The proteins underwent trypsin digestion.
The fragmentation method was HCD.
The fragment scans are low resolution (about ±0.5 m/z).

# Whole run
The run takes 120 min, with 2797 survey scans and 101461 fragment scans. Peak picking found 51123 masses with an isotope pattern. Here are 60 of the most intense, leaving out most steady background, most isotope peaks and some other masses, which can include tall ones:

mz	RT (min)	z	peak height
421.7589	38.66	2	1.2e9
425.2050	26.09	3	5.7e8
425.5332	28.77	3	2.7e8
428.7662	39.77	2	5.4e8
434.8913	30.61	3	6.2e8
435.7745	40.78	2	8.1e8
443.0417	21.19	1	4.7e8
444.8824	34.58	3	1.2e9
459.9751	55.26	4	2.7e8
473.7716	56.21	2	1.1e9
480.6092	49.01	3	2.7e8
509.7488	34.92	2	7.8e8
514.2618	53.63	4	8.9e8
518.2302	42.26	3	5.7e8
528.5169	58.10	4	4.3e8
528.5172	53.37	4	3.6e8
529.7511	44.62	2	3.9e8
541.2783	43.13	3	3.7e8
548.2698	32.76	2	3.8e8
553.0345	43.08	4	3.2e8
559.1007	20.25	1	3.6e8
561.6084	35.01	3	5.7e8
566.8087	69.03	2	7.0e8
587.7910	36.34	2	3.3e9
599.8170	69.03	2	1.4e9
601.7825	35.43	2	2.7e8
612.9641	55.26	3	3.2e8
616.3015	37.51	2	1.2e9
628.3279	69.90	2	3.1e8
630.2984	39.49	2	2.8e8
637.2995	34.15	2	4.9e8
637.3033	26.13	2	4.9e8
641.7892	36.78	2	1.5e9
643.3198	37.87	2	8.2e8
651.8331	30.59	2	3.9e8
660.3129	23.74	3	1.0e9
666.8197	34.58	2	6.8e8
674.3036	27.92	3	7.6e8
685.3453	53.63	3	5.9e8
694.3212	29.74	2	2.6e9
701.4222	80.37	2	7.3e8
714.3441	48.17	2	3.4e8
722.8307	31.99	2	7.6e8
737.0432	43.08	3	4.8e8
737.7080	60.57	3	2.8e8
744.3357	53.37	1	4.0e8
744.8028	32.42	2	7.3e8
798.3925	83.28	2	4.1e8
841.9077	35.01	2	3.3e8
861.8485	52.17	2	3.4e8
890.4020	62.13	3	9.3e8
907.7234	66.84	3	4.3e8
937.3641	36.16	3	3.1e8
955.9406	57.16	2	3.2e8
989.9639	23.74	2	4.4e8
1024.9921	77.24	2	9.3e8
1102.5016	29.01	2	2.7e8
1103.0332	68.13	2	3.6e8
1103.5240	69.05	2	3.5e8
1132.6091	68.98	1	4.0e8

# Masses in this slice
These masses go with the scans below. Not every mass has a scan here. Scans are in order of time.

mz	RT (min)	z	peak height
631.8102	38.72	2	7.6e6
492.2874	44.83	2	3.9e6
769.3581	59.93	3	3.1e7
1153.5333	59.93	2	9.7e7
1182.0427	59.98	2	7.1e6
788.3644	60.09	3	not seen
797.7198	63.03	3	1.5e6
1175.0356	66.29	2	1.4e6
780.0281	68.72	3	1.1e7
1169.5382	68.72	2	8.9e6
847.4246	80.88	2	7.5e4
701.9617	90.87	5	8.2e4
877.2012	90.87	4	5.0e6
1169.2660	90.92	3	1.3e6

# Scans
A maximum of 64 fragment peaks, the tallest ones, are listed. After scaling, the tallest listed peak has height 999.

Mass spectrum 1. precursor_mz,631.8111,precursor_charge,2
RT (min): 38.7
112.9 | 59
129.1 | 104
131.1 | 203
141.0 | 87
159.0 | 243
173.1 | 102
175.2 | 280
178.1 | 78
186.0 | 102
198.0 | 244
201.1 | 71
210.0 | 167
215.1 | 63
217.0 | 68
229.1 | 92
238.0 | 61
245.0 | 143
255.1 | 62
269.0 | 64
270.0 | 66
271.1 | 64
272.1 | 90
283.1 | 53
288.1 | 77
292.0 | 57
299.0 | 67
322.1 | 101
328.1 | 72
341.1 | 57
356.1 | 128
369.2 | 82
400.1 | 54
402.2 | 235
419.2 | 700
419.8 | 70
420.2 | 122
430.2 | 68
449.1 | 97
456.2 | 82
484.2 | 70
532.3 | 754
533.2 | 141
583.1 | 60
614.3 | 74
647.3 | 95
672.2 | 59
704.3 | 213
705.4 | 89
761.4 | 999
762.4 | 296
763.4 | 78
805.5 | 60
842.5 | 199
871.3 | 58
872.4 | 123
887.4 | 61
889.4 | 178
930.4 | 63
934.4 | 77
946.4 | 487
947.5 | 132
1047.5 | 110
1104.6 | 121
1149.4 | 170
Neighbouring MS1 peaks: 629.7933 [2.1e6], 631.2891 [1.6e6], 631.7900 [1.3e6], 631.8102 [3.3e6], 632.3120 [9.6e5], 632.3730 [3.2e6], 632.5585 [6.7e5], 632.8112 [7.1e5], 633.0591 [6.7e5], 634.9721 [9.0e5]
Proposed sequence: GTGTGQGGDIPFR
How sure: 0.99
Fragment ions: 131.1 = a2, 141.0 = b2-H2O, 159.0 = b2, 175.2 = y1, 198.0 = b3-H2O, 299.0 = b4-H2O, 322.1 = y2, 356.1 = b5-H2O, 402.2 = y3-NH3, 419.2 = y3, 484.2 = b6-H2O, 532.3 = y4, 533.2 = y4 isotope, 647.3 = y5, 704.3 = y6, 705.4 = y6 isotope, 761.4 = y7, 762.4 = y7 isotope, 872.4 = y8-NH3, 889.4 = y8, 946.4 = y9, 947.5 = y9 isotope, 1047.5 = y10, 1104.6 = y11

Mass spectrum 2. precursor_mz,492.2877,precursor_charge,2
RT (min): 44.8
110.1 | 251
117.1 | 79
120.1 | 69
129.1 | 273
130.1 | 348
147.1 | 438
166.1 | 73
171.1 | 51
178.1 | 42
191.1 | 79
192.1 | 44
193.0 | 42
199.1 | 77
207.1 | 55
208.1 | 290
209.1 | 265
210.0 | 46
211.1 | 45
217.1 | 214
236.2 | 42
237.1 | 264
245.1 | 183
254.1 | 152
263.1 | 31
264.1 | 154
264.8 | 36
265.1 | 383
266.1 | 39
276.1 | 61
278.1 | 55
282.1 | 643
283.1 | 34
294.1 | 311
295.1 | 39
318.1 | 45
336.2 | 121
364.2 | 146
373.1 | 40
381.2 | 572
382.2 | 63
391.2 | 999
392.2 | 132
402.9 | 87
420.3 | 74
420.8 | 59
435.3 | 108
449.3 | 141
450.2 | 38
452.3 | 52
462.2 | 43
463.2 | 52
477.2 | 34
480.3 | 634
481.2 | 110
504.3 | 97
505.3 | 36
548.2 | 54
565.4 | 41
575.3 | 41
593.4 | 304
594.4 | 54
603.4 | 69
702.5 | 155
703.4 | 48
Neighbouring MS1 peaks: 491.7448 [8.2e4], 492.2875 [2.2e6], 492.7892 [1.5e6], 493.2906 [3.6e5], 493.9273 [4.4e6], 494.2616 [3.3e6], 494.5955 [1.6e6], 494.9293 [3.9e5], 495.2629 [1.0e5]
Proposed sequence: [+57.0215]-SHVVIPFK
How sure: 0.85
Runners-up: SH[+57.0215]VVIPFK, 0.05
Fragment ions under the best match: 110.1 = imm(H), 117.1 = a1, 120.1 = imm(F), 129.1 = y1-H2O, 130.1 = y1-NH3, 147.1 = y1, 254.1 = a2, 264.1 = b2-H2O, 276.1 = y2-H2O, 282.1 = b2, 294.1 = y2, 364.2 = b3-NH3, 381.2 = b3, 382.2 = b3 isotope, 391.2 = y3, 392.2 = y3 isotope, 420.3 = y7++, 452.3 = a4, 462.2 = b4-H2O, 480.3 = b4, 481.2 = b4 isotope, 504.3 = y4, 505.3 = y4 isotope, 565.4 = a5, 575.3 = b5-H2O, 593.4 = b5, 594.4 = b5 isotope, 603.4 = y5, 702.5 = y6, 703.4 = y6 isotope

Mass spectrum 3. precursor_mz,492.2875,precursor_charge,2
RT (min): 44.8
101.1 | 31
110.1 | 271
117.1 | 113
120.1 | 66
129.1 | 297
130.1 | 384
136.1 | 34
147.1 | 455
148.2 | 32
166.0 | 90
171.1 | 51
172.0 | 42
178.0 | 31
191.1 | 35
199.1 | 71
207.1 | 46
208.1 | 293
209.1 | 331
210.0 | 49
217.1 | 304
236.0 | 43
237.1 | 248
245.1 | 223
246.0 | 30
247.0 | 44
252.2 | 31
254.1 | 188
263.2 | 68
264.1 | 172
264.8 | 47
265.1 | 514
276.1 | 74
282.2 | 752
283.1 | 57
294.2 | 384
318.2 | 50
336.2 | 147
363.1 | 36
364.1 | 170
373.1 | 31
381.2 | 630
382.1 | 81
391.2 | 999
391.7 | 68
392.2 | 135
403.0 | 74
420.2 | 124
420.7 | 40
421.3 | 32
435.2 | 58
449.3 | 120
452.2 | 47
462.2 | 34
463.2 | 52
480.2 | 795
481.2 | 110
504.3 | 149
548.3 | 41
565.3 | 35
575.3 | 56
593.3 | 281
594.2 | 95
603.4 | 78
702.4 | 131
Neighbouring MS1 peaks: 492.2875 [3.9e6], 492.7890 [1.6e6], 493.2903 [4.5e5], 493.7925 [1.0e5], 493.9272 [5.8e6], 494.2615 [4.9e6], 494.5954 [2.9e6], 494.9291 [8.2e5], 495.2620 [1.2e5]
Same precursor as scan 2 and at about the same time. The peaks in common include that scan's b5, y1, y2, y3, y4, y5, y6 and y7++.
Proposed sequence: [+57.0215]-SHVVIPFK
How sure: 0.80
Runners-up: SH[+57.0215]VVIPFK, 0.05
Fragment ions under the best match: 110.1 = imm(H), 117.1 = a1, 120.1 = imm(F), 129.1 = y1-H2O, 130.1 = y1-NH3, 147.1 = y1, 254.1 = a2, 264.1 = b2-H2O, 276.1 = y2-H2O, 282.2 = b2, 294.2 = y2, 363.1 = b3-H2O, 364.1 = b3-NH3, 381.2 = b3, 382.1 = b3 isotope, 391.2 = y3, 420.2 = y7++, 452.2 = a4, 462.2 = b4-H2O, 480.2 = b4, 481.2 = b4 isotope, 504.3 = y4, 565.3 = a5, 575.3 = b5-H2O, 593.3 = b5, 594.2 = b5 isotope, 603.4 = y5, 702.4 = y6

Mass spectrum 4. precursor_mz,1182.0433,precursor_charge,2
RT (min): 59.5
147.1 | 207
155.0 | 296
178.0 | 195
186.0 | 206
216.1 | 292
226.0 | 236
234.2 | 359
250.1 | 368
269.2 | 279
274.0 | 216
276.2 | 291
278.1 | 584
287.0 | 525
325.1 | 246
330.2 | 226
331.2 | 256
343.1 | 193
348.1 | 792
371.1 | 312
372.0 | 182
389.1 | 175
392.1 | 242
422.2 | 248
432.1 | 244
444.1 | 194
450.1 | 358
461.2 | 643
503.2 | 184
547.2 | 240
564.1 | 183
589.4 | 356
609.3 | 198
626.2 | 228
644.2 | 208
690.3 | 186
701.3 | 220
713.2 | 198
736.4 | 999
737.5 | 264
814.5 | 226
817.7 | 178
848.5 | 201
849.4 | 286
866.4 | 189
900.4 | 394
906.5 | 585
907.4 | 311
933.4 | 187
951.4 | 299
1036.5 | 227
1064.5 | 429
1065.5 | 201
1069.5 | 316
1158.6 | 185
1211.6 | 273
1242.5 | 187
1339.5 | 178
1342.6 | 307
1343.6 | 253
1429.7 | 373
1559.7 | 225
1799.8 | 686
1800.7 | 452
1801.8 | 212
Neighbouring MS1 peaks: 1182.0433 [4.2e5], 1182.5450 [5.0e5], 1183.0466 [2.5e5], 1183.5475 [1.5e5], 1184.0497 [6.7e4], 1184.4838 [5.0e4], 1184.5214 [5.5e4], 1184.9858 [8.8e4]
Proposed sequence: ATNYNPGSESTD[+57.0215]YGIFQINSK
How sure: 0.70
Runners-up: other, 0.30
Fragment ions: 147.1 = y1, 155.0 = b2-H2O, 216.1 = y2-H2O, 234.2 = y2, 269.2 = b3-H2O, 287.0 = b3, 331.2 = y3-NH3, 348.1 = y3, 422.2 = a4, 432.1 = b4-H2O, 450.1 = b4, 461.2 = y4, 547.2 = b5-NH3, 564.1 = b5, 589.4 = y5, 644.2 = b6-NH3, 690.3 = a7, 701.3 = b7-NH3, 736.4 = y6, 737.5 = y6 isotope, 814.5 = y14-H2O++, 849.4 = y7, 900.4 = y16++, 906.5 = y8, 907.4 = y8 isotope, 1069.5 = y9, 1342.6 = y11, 1343.6 = y11 isotope, 1429.7 = y12, 1799.8 = y16, 1800.7 = y16 isotope

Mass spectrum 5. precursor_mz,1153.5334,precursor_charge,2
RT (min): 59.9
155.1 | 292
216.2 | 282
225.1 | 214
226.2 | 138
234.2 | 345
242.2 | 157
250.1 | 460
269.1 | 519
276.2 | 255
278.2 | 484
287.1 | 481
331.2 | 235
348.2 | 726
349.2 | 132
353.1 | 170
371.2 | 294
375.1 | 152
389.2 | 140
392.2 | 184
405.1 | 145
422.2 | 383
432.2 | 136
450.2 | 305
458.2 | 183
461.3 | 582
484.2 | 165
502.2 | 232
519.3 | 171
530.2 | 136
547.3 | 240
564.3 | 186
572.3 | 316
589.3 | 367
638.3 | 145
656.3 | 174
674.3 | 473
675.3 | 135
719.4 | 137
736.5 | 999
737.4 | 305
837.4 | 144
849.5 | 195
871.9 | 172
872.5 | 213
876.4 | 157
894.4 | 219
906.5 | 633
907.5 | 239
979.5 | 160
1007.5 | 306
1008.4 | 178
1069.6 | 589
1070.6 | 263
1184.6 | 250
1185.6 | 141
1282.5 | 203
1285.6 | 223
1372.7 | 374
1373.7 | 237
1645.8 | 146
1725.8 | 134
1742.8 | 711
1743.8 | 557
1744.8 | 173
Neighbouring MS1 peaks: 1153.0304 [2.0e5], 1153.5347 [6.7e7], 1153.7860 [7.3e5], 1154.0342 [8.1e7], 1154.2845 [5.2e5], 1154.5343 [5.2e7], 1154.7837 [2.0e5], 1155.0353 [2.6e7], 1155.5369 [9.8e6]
Proposed sequence: ATNYNPGSESTDYGIFQINSK
How sure: 0.99
Fragment ions: 155.1 = b2-H2O, 216.2 = y2-H2O, 234.2 = y2, 269.1 = b3-H2O, 287.1 = b3, 331.2 = y3-NH3, 348.2 = y3, 422.2 = a4, 432.2 = b4-H2O, 450.2 = b4, 461.3 = y4, 547.3 = b5-NH3, 564.3 = b5, 572.3 = y5-NH3, 589.3 = y5, 719.4 = y6-NH3, 736.5 = y6, 737.4 = y6 isotope, 849.5 = y7, 871.9 = y16++, 906.5 = y8, 907.5 = y8 isotope, 1069.6 = y9, 1070.6 = y9 isotope, 1184.6 = y10, 1185.6 = y10 isotope, 1285.6 = y11, 1372.7 = y12, 1373.7 = y12 isotope, 1645.8 = y15, 1725.8 = y16-NH3, 1742.8 = y16, 1743.8 = y16 isotope

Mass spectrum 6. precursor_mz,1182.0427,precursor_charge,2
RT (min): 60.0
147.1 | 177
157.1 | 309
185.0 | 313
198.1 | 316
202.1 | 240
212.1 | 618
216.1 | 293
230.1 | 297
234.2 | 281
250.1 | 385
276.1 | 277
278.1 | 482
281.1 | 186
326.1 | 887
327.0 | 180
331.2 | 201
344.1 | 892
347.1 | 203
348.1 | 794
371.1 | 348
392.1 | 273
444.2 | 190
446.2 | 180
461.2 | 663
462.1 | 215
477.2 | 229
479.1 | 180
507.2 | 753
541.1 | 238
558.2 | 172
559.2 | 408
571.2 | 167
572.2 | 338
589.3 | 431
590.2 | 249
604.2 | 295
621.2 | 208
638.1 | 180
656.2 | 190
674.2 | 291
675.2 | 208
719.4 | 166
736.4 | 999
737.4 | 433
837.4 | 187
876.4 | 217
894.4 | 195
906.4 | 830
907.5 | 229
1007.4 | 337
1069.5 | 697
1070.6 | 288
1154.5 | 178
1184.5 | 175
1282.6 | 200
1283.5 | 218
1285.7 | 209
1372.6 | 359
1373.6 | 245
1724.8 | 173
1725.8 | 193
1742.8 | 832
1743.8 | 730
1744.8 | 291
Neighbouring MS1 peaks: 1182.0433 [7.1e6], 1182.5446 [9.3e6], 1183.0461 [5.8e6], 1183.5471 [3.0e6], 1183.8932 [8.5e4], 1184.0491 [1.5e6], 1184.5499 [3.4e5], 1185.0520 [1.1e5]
Compared with scan 5, this peptide measures about 57.02 Da heavier. The peaks in common include scan 5's y5, y6, y8, y9, y10, y11, y12 and y16. Moved by the same mass: scan 5's b3 to 344.1, b4 to 507.2, b5 to 621.2.
Proposed sequence: [+57.0215]-ATNYNPGSESTDYGIFQINSK
How sure: 0.70
Runners-up: other, 0.30
Fragment ions: 147.1 = y1, 202.1 = a2, 212.1 = b2-H2O, 216.1 = y2-H2O, 230.1 = b2, 234.2 = y2, 326.1 = b3-H2O, 331.2 = y3-NH3, 344.1 = b3, 348.1 = y3, 444.2 = y4-NH3, 461.2 = y4, 462.1 = y4 isotope, 479.1 = a4, 507.2 = b4, 571.2 = y5-H2O, 572.2 = y5-NH3, 589.3 = y5, 604.2 = b5-NH3, 621.2 = b5, 719.4 = y6-NH3, 736.4 = y6, 737.4 = y6 isotope, 906.4 = y8, 907.5 = y8 isotope, 1069.5 = y9, 1070.6 = y9 isotope, 1184.5 = y10, 1285.7 = y11, 1372.6 = y12, 1373.6 = y12 isotope, 1724.8 = y16-H2O, 1742.8 = y16, 1743.8 = y16 isotope

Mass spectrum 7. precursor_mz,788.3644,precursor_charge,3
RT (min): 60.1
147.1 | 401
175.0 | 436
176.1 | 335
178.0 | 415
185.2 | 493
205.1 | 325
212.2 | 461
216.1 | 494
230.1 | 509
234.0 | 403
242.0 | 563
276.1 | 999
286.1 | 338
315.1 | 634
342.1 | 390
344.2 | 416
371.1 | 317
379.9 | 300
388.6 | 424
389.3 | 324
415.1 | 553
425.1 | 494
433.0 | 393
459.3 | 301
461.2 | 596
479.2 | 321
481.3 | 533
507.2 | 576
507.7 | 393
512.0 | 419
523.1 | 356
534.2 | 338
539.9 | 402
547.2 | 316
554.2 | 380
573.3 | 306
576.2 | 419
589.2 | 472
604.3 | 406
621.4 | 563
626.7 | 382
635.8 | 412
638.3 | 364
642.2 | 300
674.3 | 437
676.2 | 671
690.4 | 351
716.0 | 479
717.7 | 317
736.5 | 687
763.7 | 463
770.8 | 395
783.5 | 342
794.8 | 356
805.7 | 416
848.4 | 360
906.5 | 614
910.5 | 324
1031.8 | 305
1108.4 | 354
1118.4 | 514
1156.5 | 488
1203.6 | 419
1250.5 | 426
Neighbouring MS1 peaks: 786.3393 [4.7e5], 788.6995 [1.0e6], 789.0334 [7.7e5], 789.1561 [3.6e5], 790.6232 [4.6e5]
Against scan 5, the neutral mass is about 57.02 Da heavier. Recurring here: that scan's y2, y4, y5, y6 and y8. Moved by the same mass: that scan's b4 to 507.2.
Proposed sequence: [+57.0215]-ATNYNPGSESTDYGIFQINSK
How sure: 0.90
Fragment ions: 147.1 = y1, 230.1 = b2, 234.0 = y2, 461.2 = y4, 507.2 = b4, 539.9 = b10++, 589.2 = y5, 736.5 = y6, 794.8 = y14++, 906.5 = y8

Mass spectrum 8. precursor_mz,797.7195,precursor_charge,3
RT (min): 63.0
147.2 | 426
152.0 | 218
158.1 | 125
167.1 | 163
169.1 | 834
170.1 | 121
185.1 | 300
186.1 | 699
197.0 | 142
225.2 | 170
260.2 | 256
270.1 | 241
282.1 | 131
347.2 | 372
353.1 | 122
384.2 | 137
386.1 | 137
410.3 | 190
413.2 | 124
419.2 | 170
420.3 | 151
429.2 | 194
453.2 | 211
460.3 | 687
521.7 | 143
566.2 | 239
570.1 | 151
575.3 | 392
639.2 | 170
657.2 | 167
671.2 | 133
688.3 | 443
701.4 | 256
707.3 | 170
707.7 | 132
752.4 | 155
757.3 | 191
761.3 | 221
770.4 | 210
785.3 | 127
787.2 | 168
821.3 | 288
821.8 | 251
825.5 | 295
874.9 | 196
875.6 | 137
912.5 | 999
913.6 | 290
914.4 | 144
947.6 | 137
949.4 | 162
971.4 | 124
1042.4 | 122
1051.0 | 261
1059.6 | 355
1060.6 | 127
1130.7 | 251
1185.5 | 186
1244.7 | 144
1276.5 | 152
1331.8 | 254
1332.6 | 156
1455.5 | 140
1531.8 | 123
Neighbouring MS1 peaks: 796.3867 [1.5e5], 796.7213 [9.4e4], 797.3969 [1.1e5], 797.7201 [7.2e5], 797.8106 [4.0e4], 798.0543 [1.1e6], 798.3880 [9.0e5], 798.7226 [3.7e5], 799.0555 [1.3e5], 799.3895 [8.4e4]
Proposed sequence: GQPATM[+57.0215]GC[+57.0215]SISNAFSHIDISLK
How sure: 0.60
Runners-up: other, 0.40
Fragment ions: 147.2 = y1, 158.1 = a2, 169.1 = b2-NH3, 186.1 = b2, 260.2 = y2, 347.2 = y3, 460.3 = y4, 575.3 = y5, 688.3 = y6, 825.5 = y7, 874.9 = y16++, 912.5 = y8, 913.6 = y8 isotope, 1042.4 = b10-H2O, 1059.6 = y9, 1130.7 = y10, 1244.7 = y11, 1331.8 = y12, 1531.8 = y14

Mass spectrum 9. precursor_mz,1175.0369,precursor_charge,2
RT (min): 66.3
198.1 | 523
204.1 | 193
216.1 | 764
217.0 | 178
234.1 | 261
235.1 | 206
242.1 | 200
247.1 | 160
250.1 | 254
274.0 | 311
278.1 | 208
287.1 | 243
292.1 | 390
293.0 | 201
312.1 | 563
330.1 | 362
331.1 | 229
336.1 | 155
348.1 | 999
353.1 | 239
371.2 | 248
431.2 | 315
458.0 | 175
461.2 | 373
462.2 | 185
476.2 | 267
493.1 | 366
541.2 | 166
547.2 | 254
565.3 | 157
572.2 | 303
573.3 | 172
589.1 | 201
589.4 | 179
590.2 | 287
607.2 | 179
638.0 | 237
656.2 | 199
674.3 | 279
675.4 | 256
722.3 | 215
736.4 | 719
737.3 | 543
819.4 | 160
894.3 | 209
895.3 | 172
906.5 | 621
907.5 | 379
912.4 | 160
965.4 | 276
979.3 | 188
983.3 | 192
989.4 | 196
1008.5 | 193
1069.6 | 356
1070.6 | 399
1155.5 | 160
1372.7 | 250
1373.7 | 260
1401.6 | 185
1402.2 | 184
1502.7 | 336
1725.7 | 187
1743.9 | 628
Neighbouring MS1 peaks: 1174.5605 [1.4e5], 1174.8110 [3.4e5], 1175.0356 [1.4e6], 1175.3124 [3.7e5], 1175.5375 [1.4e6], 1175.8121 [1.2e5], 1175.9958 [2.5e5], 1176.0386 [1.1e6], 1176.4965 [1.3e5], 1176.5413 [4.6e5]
Against scan 7, this peptide measures about 14.01 Da lighter. Recurring here: scan 7's y2, y4, y5, y6 and y8. Shifted by that mass: that scan's b2 to 216.1, b4 to 493.1.
Proposed sequence: [+43.0058]-ATNYNPGSESTDYGIFQINSK
How sure: 0.85
Runners-up: other, 0.15
Fragment ions: 198.1 = b2-H2O, 216.1 = b2, 234.1 = y2, 312.1 = b3-H2O, 330.1 = b3, 348.1 = y3, 461.2 = y4, 476.2 = b4-NH3, 493.1 = b4, 572.2 = y5-NH3, 589.4 = y5, 590.2 = b5-NH3, 607.2 = b5, 736.4 = y6, 906.5 = y8, 907.5 = y8 isotope, 1069.6 = y9, 1372.7 = y12, 1373.7 = y12 isotope, 1725.7 = y16-NH3

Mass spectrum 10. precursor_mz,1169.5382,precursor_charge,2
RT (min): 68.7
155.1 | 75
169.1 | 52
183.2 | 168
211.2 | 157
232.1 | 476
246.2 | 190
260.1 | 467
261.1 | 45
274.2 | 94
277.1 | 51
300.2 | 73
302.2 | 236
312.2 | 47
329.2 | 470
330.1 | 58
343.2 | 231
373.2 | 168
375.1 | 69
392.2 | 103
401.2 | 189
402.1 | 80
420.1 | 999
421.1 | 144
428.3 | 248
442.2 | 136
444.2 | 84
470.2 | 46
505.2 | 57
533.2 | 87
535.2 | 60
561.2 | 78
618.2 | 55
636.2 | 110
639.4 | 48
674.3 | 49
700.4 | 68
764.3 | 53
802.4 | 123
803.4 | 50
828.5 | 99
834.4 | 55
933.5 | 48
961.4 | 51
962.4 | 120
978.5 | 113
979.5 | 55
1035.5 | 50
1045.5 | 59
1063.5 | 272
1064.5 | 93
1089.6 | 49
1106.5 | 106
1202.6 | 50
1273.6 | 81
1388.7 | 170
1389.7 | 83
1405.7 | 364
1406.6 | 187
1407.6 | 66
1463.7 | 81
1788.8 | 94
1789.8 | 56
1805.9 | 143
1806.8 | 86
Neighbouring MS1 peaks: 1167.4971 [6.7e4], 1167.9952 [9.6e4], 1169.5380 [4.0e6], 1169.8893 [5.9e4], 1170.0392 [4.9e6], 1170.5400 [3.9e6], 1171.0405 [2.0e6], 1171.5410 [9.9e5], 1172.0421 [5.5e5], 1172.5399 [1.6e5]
Proposed sequence: C[+57.0215]VC[+57.0215]LPGFVPSDKPNYC[+57.0215]TPLN
How sure: 0.99
Fragment ions: 232.1 = a2, 246.2 = y2, 260.1 = b2, 343.2 = y3, 392.2 = a3, 420.1 = b3, 421.1 = b3 isotope, 444.2 = y4, 505.2 = a4, 533.2 = b4, 834.4 = b7, 933.5 = b8, 961.4 = y8-NH3, 978.5 = y8, 979.5 = y8 isotope, 1106.5 = y9, 1388.7 = y12-NH3, 1389.7 = y12-NH3 isotope, 1405.7 = y12, 1406.6 = y12 isotope, 1788.8 = y16-NH3, 1789.8 = y16-NH3 isotope, 1805.9 = y16, 1806.8 = y16 isotope

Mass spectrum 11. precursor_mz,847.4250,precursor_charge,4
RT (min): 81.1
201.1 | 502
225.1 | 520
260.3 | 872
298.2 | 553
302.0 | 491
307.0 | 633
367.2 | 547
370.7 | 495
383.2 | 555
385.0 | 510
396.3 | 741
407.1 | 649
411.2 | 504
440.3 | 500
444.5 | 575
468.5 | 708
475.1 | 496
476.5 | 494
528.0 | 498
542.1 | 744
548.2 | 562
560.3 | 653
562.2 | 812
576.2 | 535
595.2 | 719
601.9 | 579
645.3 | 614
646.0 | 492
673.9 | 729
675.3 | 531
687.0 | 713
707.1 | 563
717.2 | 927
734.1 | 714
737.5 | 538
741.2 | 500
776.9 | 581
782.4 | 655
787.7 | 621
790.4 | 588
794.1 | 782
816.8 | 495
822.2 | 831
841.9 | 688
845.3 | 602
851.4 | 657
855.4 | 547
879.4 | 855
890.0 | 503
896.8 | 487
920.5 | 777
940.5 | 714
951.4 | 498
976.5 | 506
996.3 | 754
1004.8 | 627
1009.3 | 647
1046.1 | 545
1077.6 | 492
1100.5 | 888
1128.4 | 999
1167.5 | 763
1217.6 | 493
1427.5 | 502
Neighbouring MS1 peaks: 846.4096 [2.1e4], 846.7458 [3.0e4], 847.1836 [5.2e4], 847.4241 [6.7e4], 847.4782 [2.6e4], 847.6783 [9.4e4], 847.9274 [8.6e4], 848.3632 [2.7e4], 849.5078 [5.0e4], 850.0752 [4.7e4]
Proposed sequence: none found

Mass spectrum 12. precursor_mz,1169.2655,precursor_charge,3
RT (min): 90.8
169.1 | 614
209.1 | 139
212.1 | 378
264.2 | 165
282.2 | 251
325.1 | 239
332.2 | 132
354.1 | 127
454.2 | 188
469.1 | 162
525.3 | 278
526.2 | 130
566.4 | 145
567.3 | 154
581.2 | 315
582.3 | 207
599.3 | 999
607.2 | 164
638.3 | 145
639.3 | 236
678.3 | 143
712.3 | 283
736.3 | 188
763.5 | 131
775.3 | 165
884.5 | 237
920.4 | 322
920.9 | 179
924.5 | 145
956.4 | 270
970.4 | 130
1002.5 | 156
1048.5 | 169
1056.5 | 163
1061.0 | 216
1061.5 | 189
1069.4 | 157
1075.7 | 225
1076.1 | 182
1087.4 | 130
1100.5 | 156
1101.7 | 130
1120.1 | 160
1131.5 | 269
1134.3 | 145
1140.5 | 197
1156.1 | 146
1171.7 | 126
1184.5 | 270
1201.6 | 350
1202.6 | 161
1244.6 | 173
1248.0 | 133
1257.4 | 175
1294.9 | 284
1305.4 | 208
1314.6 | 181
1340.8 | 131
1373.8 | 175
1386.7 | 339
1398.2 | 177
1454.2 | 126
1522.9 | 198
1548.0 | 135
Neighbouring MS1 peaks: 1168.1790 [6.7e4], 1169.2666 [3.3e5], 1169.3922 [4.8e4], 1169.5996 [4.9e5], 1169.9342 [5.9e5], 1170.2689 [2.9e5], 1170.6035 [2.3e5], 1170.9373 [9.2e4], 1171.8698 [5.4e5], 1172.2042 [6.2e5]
Proposed sequence: APLPNLEALHQVEIELSEHALTTDTAIHTDNL
How sure: 0.90
Fragment ions: 169.1 = b2, 264.2 = b3-H2O, 282.2 = b3, 581.2 = y5-H2O, 599.3 = y5, 712.3 = y6, 763.5 = b14++, 884.5 = y8, 924.5 = y25+++, 1056.5 = b10, 1061.0 = b19++, 1075.7 = y29+++, 1100.5 = y10, 1101.7 = y10 isotope, 1184.5 = b11 or y11-NH3, 1201.6 = y11, 1202.6 = y11 isotope, 1314.6 = y12, 1386.7 = y25++, 1398.2 = b26++, 1454.2 = b27++, 1522.9 = b28++ or y14

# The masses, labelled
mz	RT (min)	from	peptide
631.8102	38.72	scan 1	GTGTGQGGDIPFR
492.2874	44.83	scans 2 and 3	[+57.0215]-SHVVIPFK (site uncertain)
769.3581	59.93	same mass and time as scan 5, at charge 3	ATNYNPGSESTDYGIFQINSK
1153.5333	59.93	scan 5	ATNYNPGSESTDYGIFQINSK
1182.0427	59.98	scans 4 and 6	ATNYNPGSESTD[+57.0215]YGIFQINSK (uncertain)
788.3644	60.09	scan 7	[+57.0215]-ATNYNPGSESTDYGIFQINSK
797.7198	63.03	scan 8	GQPATM[+57.0215]GC[+57.0215]SISNAFSHIDISLK (uncertain)
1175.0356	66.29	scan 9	[+43.0058]-ATNYNPGSESTDYGIFQINSK
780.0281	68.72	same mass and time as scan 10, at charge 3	C[+57.0215]VC[+57.0215]LPGFVPSDKPNYC[+57.0215]TPLN
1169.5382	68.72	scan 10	C[+57.0215]VC[+57.0215]LPGFVPSDKPNYC[+57.0215]TPLN
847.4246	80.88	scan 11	unlabelled
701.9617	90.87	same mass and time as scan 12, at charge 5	APLPNLEALHQVEIELSEHALTTDTAIHTDNL
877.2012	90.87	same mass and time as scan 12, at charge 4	APLPNLEALHQVEIELSEHALTTDTAIHTDNL
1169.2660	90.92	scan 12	APLPNLEALHQVEIELSEHALTTDTAIHTDNL